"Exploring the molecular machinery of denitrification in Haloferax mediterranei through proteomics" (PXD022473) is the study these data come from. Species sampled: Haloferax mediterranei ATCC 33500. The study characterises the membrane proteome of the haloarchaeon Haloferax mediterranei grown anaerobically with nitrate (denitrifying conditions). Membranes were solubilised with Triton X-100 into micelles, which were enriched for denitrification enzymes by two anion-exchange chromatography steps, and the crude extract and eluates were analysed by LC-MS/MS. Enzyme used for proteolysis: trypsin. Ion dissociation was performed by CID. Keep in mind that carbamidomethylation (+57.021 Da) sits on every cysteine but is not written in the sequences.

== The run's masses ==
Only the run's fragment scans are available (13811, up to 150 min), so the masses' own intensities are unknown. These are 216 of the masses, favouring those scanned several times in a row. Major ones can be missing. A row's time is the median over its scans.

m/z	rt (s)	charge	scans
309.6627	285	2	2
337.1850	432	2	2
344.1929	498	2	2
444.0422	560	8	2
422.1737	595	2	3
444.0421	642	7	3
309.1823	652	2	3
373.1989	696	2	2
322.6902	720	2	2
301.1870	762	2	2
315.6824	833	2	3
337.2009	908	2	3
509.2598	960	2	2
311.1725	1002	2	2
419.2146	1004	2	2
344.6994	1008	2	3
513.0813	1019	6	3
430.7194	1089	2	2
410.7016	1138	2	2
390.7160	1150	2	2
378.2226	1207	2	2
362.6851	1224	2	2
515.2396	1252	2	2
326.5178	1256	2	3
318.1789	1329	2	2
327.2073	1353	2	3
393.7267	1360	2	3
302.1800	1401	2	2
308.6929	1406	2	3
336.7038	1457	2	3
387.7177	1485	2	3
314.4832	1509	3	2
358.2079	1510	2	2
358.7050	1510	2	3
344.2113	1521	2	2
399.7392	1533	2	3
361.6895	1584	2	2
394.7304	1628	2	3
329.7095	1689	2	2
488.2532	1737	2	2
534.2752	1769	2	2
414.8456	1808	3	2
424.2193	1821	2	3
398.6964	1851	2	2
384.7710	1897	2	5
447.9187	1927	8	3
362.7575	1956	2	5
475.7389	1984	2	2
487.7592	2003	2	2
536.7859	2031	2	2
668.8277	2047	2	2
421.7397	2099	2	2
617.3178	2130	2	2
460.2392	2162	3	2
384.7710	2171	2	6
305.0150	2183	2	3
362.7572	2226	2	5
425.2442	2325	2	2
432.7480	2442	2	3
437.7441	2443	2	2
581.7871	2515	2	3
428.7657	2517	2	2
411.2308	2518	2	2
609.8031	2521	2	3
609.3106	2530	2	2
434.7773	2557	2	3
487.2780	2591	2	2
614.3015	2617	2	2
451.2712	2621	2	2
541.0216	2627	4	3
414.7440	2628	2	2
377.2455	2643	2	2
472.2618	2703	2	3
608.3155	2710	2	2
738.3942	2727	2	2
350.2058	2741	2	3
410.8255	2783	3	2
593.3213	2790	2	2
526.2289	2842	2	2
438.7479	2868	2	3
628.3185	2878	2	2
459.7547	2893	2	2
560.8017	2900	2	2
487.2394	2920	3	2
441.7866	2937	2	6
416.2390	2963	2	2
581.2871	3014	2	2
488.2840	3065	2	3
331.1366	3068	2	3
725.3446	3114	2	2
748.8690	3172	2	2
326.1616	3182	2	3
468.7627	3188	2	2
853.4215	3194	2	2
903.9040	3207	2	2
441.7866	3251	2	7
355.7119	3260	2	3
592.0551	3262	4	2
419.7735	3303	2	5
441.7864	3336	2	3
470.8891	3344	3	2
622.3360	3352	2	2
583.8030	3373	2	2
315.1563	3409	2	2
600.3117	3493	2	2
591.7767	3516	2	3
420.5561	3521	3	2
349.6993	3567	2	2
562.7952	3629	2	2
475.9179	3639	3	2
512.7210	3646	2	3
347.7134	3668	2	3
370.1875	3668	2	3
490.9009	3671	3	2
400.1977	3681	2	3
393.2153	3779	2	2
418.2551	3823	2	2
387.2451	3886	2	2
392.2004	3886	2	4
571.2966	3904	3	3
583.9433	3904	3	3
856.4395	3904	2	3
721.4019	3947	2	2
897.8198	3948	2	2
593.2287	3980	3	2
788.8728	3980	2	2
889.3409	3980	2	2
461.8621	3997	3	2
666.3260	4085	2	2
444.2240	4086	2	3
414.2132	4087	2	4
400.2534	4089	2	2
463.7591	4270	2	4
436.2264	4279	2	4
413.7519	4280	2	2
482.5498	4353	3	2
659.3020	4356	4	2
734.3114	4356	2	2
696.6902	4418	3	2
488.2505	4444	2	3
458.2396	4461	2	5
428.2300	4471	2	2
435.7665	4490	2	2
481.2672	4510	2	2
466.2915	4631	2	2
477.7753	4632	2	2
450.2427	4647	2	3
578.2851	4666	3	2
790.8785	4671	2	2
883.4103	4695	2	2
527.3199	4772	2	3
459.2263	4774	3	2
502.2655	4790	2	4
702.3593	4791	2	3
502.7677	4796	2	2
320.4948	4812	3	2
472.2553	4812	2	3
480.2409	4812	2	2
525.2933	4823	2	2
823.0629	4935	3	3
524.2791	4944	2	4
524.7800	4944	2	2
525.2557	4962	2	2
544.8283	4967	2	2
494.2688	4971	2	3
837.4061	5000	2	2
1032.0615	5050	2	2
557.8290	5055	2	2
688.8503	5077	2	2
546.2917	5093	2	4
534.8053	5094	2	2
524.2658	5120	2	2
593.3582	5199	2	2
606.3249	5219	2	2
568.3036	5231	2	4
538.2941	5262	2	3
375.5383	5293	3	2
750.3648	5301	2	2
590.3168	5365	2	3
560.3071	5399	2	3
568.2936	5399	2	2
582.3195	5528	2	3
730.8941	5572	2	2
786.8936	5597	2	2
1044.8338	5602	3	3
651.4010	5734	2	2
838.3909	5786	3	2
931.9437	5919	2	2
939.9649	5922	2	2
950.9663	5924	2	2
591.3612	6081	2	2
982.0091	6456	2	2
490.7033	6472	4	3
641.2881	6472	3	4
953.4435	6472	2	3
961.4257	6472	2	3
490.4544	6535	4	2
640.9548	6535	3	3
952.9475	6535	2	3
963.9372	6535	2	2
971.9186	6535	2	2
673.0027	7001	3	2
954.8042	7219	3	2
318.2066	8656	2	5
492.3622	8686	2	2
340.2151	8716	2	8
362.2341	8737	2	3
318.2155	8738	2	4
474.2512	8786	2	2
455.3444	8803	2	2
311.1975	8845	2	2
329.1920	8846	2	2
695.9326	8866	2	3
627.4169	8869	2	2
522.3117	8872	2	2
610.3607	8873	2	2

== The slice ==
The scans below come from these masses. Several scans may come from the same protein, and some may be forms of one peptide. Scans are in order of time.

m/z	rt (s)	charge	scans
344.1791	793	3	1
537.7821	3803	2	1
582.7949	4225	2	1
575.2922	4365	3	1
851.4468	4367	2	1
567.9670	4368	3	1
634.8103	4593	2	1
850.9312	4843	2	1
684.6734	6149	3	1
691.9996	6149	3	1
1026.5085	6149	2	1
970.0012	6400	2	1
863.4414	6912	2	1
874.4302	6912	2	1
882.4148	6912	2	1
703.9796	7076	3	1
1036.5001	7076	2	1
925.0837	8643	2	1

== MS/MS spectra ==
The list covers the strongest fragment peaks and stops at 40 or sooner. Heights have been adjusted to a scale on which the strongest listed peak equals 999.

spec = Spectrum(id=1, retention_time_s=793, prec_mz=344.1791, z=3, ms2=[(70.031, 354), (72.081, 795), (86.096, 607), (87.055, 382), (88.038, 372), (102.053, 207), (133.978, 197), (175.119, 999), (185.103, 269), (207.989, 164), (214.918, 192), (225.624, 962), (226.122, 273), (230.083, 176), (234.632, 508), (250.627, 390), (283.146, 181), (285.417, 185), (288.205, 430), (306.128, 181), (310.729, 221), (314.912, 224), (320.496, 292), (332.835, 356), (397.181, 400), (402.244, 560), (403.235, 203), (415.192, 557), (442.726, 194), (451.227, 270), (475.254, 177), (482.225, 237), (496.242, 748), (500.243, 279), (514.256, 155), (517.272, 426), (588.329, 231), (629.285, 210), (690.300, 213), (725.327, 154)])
Leading candidate: EREVDNIR [confident, 99%]
Matched peaks:
- immonium V, 72.081
- immonium L/I, 86.096
- immonium N, 87.055
- immonium D, 88.038
- a1, 102.053
- y1, 175.119
- y4-NH3 2+, 250.627
- y2, 288.205
- b3-H2O, 397.181
- y3, 402.244
- b3, 415.192
- y7-NH3 2+, 442.726
- b4-H2O, 496.242
- y4-NH3, 500.243
- b4, 514.256
- y4, 517.272
- b5, 629.285
- b6-H2O, 725.327

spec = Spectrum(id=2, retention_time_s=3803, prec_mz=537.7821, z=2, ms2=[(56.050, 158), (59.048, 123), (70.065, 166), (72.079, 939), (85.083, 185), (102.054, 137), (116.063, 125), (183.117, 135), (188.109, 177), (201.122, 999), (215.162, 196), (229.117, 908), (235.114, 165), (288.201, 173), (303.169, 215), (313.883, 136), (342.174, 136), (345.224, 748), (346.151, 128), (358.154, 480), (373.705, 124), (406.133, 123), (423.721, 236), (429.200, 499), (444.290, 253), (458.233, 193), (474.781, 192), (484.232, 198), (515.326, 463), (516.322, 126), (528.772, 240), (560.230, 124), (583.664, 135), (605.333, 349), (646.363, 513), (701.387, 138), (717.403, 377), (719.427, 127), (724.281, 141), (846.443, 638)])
Leading candidate: DIEAMAVGLR [confident, 99%]
Matched peaks:
- immonium V, 72.079
- immonium E, 102.054
- a2, 201.122
- b2, 229.117
- y2, 288.201
- y3, 345.224
- b3, 358.154
- y8 2+, 423.721
- b4, 429.200
- y4, 444.290
- y5, 515.326
- precursor-H2O 2+, 528.772
- b5, 560.230
- y6, 646.363
- y7, 717.403
- y8, 846.443

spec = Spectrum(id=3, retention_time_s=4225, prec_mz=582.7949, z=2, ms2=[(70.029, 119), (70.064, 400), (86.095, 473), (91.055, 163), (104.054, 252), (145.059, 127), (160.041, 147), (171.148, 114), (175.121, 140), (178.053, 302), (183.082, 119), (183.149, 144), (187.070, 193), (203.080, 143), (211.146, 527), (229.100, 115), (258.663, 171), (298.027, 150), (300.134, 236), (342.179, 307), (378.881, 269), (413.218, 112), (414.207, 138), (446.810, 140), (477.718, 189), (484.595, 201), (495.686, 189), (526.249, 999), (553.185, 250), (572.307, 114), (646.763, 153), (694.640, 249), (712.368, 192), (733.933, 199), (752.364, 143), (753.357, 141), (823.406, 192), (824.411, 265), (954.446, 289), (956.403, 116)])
Leading candidate: LPMAWYVER [confident, 99%]
Matched peaks:
- immonium P, 70.064
- immonium L/I, 86.095
- immonium M, 104.054
- y1, 175.121
- a2, 183.149
- b2, 211.146
- internal-PM, 229.100
- internal-PMA, 300.134
- b3, 342.179
- b4, 413.218
- y7 2+, 477.718
- y8 2+, 526.249
- y5, 752.364
- y6, 823.406
- y7, 954.446

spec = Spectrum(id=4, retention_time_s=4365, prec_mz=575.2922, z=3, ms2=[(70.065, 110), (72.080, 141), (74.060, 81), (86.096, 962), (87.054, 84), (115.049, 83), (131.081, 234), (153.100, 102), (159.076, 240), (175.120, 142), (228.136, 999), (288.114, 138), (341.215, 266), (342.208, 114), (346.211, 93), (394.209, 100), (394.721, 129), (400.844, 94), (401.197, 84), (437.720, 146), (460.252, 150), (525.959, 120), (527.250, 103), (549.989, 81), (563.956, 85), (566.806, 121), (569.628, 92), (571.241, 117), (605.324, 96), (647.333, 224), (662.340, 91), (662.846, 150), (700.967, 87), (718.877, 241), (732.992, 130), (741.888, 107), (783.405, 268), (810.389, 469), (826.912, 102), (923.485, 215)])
Leading candidate: not identified

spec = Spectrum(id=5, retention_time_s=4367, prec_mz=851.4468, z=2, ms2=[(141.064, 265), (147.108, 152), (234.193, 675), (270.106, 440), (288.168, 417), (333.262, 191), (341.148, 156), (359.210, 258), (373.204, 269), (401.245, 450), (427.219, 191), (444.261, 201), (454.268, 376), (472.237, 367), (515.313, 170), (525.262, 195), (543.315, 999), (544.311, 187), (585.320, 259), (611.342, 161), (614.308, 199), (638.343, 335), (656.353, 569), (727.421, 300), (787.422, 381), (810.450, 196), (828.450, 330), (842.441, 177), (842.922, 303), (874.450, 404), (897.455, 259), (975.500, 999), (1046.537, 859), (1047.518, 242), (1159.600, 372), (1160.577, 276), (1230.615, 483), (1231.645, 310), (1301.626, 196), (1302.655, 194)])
Leading candidate: ASEIAALATSPDELVSK [probable, 90%]
Matched peaks:
- b2-H2O, 141.064
- b3-H2O, 270.106
- b5, 472.237
- b6-H2O, 525.262
- b7-H2O, 638.343
- b7, 656.353
- y7, 787.422
- b9-H2O, 810.450
- b9, 828.450
- precursor-H2O 2+, 842.441
- precursor-NH3 2+, 842.922
- y8, 874.450
- b10-H2O, 897.455
- y9, 975.500
- y10, 1046.537
- y11, 1159.600

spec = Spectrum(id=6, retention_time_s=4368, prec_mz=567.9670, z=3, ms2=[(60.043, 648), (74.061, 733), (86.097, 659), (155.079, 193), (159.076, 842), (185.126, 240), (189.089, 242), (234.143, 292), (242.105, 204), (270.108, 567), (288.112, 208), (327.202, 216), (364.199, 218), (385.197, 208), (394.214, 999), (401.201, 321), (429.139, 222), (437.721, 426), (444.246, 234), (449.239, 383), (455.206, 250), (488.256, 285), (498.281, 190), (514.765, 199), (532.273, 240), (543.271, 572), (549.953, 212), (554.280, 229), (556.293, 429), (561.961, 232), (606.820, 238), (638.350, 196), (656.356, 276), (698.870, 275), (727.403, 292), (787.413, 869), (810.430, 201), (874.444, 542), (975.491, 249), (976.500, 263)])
The same neutral mass as scan 5, at another charge and at about the same time. Shared peaks include scan 5's b7, y7, y8 and y9.
Leading candidate: ASEIAALATSPDELVSK [confident, 99%]
Matched peaks:
- immonium S, 60.043
- y1 2+, 74.061
- immonium L/I, 86.097
- b2, 159.076
- internal-IA, 185.126
- y2, 234.143
- b3-H2O, 270.108
- b3, 288.112
- internal-AALA, 327.202
- y7 2+, 394.214
- b4, 401.201
- y8 2+, 437.721
- y9 2+, 488.256
- y10-H2O 2+, 514.765
- b6, 543.271
- internal-PDELV, 554.280
- precursor-H2O 3+, 561.961
- y12-H2O 2+, 606.820
- b7-H2O, 638.350
- b7, 656.356
- y14-H2O 2+, 698.870
- b8, 727.403
- y7, 787.413
- b9-H2O, 810.430
- y8, 874.444
- y9, 975.491
- y9 isotope, 976.500

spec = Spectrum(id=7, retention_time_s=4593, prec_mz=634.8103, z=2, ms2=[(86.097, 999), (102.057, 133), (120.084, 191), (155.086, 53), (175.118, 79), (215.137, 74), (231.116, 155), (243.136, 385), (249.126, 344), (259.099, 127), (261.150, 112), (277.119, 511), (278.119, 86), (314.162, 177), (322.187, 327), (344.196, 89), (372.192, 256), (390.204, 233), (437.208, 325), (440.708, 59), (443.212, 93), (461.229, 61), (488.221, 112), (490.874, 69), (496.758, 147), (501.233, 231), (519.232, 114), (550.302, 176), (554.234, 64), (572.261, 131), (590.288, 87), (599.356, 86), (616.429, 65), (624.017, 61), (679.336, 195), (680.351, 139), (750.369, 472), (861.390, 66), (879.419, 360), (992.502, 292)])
Leading candidate: EFLEAEIDFR [confident, 99%]
Matched peaks:
- immonium L/I, 86.097
- y1, 175.118
- internal-LE-CO, 215.137
- internal-LE, 243.136
- a2, 249.126
- b2, 277.119
- y2, 322.187
- b3-H2O, 372.192
- b3, 390.204
- y3, 437.208
- internal-LEAE, 443.212
- y8 2+, 496.758
- b4-H2O, 501.233
- y4, 550.302
- b5-H2O, 572.261
- b5, 590.288
- y5, 679.336
- y6, 750.369
- y7, 879.419
- y8, 992.502

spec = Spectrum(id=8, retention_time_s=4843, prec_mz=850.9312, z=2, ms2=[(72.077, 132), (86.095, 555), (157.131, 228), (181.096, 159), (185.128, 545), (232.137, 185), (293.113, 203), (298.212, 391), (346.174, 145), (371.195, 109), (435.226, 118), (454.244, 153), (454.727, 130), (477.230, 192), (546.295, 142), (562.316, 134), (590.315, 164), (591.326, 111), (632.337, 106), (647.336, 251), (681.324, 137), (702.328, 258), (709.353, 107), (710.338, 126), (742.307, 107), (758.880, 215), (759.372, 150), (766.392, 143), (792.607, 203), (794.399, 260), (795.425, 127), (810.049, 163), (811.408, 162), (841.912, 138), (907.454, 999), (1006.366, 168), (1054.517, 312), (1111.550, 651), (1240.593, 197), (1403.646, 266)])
Leading candidate: AILYEGFPTYGGLSGR [confident, 99%]
Matched peaks:
- immonium L/I, 86.095
- a2, 157.131
- b2, 185.128
- y2, 232.137
- internal-YE, 293.113
- b3, 298.212
- internal-FPT, 346.174
- y9 2+, 454.244
- y6, 546.295
- a5, 562.316
- b5, 590.315
- b6, 647.336
- y13 2+, 702.328
- y7, 709.353
- y14 2+, 758.880
- b7, 794.399
- precursor-H2O 2+, 841.912
- y9, 907.454
- y10, 1054.517
- y11, 1111.550
- y12, 1240.593
- y13, 1403.646

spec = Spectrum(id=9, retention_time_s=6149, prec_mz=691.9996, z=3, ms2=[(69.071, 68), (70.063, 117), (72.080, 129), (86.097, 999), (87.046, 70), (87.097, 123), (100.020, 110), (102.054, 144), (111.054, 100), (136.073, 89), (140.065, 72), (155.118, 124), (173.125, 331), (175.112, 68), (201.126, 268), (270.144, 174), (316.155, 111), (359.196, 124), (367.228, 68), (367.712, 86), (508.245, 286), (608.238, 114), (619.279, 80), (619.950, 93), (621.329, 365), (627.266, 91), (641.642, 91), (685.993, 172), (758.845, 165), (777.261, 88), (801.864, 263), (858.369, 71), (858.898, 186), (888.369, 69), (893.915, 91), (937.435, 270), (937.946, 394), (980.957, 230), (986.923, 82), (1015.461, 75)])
Leading candidate: LSSALSDLEEADSLIGFER, carrying a sodium ion in place of a proton (+21.982 Da) at an undetermined site [possible, 40%] / something else [possible, 60%]
Matched peaks:
- immonium L/I, 86.097
- immonium E, 102.054
- a2, 173.125
- b2, 201.126
- b3-H2O, 270.144
- b4, 359.196
- y6 2+, 367.712
- y4, 508.245
- y5, 621.329
- precursor-H2O 3+, 685.993
- y14 2+, 801.864
- y16 2+, 893.915
- y17 2+, 937.435
- y18 2+, 980.957

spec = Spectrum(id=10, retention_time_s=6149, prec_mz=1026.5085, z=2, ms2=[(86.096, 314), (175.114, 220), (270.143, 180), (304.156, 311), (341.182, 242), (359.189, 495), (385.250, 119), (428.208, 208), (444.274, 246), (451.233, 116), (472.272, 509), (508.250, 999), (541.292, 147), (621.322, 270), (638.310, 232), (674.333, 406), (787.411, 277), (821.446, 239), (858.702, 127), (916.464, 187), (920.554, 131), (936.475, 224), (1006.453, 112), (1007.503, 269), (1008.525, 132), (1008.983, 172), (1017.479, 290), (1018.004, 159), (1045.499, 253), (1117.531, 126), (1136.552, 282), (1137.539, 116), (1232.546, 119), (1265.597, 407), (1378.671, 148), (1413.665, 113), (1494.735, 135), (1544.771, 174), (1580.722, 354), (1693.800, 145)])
Leading candidate: LSSALSDLEEADSLIGFER [confident, 99%]
Matched peaks:
- immonium L/I, 86.096
- y1, 175.114
- b3-H2O, 270.143
- y2, 304.156
- b4-H2O, 341.182
- b4, 359.189
- y3, 451.233
- b5, 472.272
- y4, 508.250
- b6-H2O, 541.292
- y5, 621.322
- b7, 674.333
- b8, 787.411
- y7, 821.446
- b9, 916.464
- y8, 936.475
- y9, 1007.503
- precursor-H2O 2+, 1017.479
- precursor-NH3 2+, 1018.004
- b10, 1045.499
- y10, 1136.552
- y11, 1265.597
- y12, 1378.671
- b14-H2O, 1413.665
- b15, 1544.771
- y14, 1580.722
- y15, 1693.800

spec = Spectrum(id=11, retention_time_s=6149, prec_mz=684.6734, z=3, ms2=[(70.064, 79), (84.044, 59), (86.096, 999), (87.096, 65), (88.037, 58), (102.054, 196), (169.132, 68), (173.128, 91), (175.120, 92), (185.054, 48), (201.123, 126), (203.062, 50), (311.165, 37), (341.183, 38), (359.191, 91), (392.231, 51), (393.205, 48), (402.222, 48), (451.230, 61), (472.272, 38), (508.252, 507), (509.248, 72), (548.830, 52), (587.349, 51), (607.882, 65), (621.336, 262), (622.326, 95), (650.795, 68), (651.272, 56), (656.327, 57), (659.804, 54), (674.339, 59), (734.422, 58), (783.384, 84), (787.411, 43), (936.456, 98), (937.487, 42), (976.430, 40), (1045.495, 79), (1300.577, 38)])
The same neutral mass as scan 10, at another charge and at about the same time. The peaks in common include scan 10's b5, b7, b8, b10, y1, y3, y4 and y5.
Leading candidate: LSSALSDLEEADSLIGFER [confident, 99%]
Matched peaks:
- immonium E-H2O, 84.044
- immonium L/I, 86.096
- immonium E, 102.054
- a2, 173.128
- y1, 175.120
- b2, 201.123
- y5 2+, 311.165
- b4-H2O, 341.183
- b4, 359.191
- y7-H2O 2+, 402.222
- y3, 451.230
- b5, 472.272
- y4, 508.252
- y5, 621.336
- b7-H2O, 656.327
- b7, 674.339
- y6, 734.422
- b8, 787.411
- b10, 1045.495
- b13-H2O, 1300.577

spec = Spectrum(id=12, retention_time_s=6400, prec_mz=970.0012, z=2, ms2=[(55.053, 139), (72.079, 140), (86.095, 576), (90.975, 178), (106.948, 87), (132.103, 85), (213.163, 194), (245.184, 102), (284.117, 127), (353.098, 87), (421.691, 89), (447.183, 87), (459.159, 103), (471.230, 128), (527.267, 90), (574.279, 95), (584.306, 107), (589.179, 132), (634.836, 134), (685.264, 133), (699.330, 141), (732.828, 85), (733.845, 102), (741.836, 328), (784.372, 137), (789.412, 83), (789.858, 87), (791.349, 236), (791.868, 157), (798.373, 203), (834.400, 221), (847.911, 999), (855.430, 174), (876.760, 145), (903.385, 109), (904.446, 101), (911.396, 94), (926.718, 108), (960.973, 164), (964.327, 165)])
Leading candidate: GREAGLDPDAIEEELVIL [probable, 90%]
Matched peaks:
- immonium V, 72.079
- immonium L/I, 86.095
- y1, 132.103
- y2, 245.184
- b5, 471.230
- b6, 584.306
- b7, 699.330
- b14-H2O 2+, 732.828
- b14 2+, 741.836
- b15-NH3 2+, 789.858
- b15 2+, 798.373
- b16 2+, 847.911
- b17 2+, 904.446

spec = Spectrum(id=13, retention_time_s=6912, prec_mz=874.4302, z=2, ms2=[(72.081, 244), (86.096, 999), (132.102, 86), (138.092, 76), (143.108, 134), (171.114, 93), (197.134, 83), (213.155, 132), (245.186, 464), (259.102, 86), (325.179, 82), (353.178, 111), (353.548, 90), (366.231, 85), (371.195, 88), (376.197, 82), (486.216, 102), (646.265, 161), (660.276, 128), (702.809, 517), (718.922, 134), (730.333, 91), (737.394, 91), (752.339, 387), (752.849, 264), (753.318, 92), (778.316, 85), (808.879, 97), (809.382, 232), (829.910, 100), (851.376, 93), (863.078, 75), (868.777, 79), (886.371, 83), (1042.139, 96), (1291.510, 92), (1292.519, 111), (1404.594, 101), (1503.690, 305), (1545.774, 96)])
Leading candidate: EAGLDPDAIEEELVIL with a sodium ion in place of a proton (+21.982 Da); the site is not settled [possible, 40%] / something else [possible, 60%]
Matched peaks:
- immonium V, 72.081
- immonium L/I, 86.096
- y1, 132.102
- internal-GL, 171.114
- y2, 245.186
- b4-H2O, 353.178
- b4, 371.195
- b5, 486.216
- y6, 737.394
- b12, 1291.510
- b12 isotope, 1292.519
- b13, 1404.594
- b14, 1503.690

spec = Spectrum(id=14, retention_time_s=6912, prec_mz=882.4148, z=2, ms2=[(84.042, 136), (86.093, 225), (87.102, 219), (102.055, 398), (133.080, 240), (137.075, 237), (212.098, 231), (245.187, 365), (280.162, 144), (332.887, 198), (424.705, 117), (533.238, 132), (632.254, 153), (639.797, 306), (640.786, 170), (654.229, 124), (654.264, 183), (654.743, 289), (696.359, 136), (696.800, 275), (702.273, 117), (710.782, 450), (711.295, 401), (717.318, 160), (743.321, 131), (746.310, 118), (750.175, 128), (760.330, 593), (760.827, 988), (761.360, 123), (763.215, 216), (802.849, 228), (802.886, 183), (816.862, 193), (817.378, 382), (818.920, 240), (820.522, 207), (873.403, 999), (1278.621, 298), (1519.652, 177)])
Leading candidate: EAGLDPDAIEEELVIL and a calcium ion in place of two protons (+37.947 Da), position not fixed by the fragments [possible, 40%] / something else [possible, 60%]
Matched peaks:
- immonium L/I, 86.093
- a1, 102.055
- y2, 245.187
- precursor-H2O 2+, 873.403
- y11, 1278.621
- b14, 1519.652

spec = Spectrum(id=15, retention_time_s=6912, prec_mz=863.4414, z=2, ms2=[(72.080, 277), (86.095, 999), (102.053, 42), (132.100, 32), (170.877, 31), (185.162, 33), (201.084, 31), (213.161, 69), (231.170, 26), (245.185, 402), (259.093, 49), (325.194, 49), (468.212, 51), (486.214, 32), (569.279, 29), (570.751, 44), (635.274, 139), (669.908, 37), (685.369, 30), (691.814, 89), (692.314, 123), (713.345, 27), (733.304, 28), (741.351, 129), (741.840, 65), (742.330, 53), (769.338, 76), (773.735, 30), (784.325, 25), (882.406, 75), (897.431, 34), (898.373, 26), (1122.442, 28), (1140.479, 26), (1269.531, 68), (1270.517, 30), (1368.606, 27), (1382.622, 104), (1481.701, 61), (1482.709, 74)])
Compared with scan 12, this peptide measures about 213.12 Da lighter. The peaks in common include scan 12's y1 and y2. Moved by the same mass: scan 12's b7 to 486.214 (b5 here).
Leading candidate: EAGLDPDAIEEELVIL [confident, 99%]
Matched peaks:
- immonium V, 72.080
- immonium L/I, 86.095
- a1, 102.053
- y1, 132.100
- b2, 201.084
- y2, 245.185
- b5-H2O, 468.212
- b5, 486.214
- b8, 769.338
- b9, 882.406
- b11, 1140.479
- b12, 1269.531
- b13, 1382.622
- b14, 1481.701
- b14 isotope, 1482.709

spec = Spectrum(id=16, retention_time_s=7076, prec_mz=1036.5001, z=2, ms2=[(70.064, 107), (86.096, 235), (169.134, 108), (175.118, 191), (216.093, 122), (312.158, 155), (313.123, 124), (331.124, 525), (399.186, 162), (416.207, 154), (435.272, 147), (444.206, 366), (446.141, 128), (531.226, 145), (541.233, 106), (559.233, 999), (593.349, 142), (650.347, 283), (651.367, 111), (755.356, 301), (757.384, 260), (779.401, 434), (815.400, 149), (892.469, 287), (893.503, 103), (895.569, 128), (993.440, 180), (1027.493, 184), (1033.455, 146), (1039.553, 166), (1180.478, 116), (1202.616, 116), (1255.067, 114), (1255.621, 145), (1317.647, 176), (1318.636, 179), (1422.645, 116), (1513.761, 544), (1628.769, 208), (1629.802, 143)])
Leading candidate: SGADLDPVDYFIEGGTLFR [confident, 99%]
Matched peaks:
- immonium P, 70.064
- immonium L/I, 86.096
- y1, 175.118
- b4, 331.124
- y3, 435.272
- b5, 444.206
- b6, 559.233
- b8, 755.356
- y13 2+, 757.384
- y7, 779.401
- precursor-H2O 2+, 1027.493
- b10, 1033.455
- y9, 1039.553
- y10, 1202.616
- y11, 1317.647
- b13, 1422.645
- y13, 1513.761

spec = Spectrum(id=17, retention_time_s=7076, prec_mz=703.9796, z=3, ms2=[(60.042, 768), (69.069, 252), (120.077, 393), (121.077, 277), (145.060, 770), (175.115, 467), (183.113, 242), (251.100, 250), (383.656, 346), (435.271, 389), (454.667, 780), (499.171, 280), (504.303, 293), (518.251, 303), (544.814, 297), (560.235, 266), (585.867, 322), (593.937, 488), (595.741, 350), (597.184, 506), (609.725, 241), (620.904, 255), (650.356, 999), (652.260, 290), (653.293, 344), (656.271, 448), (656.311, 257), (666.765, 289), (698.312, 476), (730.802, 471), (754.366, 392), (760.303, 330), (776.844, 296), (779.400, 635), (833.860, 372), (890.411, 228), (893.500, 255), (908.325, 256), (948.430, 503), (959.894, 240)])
Leading candidate: SGADLDPVDYFIEGGTLFR plus a calcium ion in place of two protons (+37.947 Da), site not determined [possible, 40%] / something else [possible, 60%]
Matched peaks:
- b2, 145.060
- y1, 175.115
- y3, 435.271
- b6, 597.184
- y6, 650.356
- precursor-NH3 3+, 698.312
- y7, 779.400
- y14 2+, 833.860
- y15 2+, 890.411
- b9, 908.325

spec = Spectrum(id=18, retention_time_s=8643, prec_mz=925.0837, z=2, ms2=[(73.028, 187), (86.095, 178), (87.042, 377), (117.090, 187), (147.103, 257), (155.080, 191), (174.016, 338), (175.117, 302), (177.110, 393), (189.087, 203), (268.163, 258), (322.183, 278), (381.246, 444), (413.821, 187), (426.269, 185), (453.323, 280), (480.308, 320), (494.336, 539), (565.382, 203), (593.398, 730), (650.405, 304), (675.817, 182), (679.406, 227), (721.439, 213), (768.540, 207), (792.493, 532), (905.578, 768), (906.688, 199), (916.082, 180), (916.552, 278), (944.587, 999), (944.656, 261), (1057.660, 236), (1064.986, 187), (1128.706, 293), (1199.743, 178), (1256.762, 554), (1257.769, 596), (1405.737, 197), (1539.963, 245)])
Leading candidate: LPVALVGAALPLVSLLFR [confident, 99%]
Matched peaks:
- immonium L/I, 86.095
- y1, 175.117
- internal-PVA, 268.163
- y2, 322.183
- b4, 381.246
- b5, 494.336
- b6, 593.398
- b9, 792.493
- b10, 905.578
- precursor-H2O 2+, 916.082
- y8, 944.587
- y9, 1057.660
- y10, 1128.706
- y11, 1199.743
- y12, 1256.762
- y12 isotope, 1257.769
- y15, 1539.963

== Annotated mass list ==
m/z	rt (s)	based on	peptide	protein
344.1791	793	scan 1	EREVDNIR	atpC
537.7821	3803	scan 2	DIEAMAVGLR	tnaA
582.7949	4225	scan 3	LPMAWYVER	Dolichyl-phosphate-mannose-protein mannosyltransferase (I3R4U0)
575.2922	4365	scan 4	unknown	-
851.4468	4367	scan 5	ASEIAALATSPDELVSK	atpC
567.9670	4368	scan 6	ASEIAALATSPDELVSK	atpC
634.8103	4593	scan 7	EFLEAEIDFR	atpC
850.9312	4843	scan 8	AILYEGFPTYGGLSGR	tnaA
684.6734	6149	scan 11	LSSALSDLEEADSLIGFER	atpC
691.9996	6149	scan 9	LSSALSDLEEADSLIGFER with a sodium ion in place of a proton (+21.982 Da) (unlocalised) (only a guess)	atpC, if the peptide is right
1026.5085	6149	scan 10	LSSALSDLEEADSLIGFER	atpC
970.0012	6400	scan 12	GREAGLDPDAIEEELVIL	atpC
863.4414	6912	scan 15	EAGLDPDAIEEELVIL	atpC
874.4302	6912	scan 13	EAGLDPDAIEEELVIL with a sodium ion in place of a proton (+21.982 Da) (unlocalised) (only a guess)	atpC, if the peptide is right
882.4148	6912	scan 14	EAGLDPDAIEEELVIL plus a calcium ion in place of two protons (+37.947 Da), site not determined (only a guess)	atpC, if the peptide is right
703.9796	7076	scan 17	SGADLDPVDYFIEGGTLFR + a calcium ion in place of two protons (+37.947 Da) (site open) (only a guess)	atpC, if the peptide is right
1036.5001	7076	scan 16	SGADLDPVDYFIEGGTLFR	atpC
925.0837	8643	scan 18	LPVALVGAALPLVSLLFR	Dolichyl-phosphate-mannose-protein mannosyltransferase (I3R4U0)

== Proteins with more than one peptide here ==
- Scans 1, 5, 6, 7, 10, 11, 12, 15 and 16: 7 peptides of A-type ATP synthase subunit C (atpC, I3R1C9). These scans cover residues 204-213, 224-259, 269-287, 319-326 and 331-348 of its 348 residues. Scans 9, 13, 14 and 17 may belong here too.
- Scans 2 and 8: 2 peptides of Tryptophanase (tnaA, I3R0J3). These scans cover residues 278-303 of its 448 residues.
- Scans 3 and 18: 2 peptides of Dolichyl-phosphate-mannose-protein mannosyltransferase (HFX_1543, I3R4U0). These scans cover residues 88-105 and 478-486 of its 547 residues.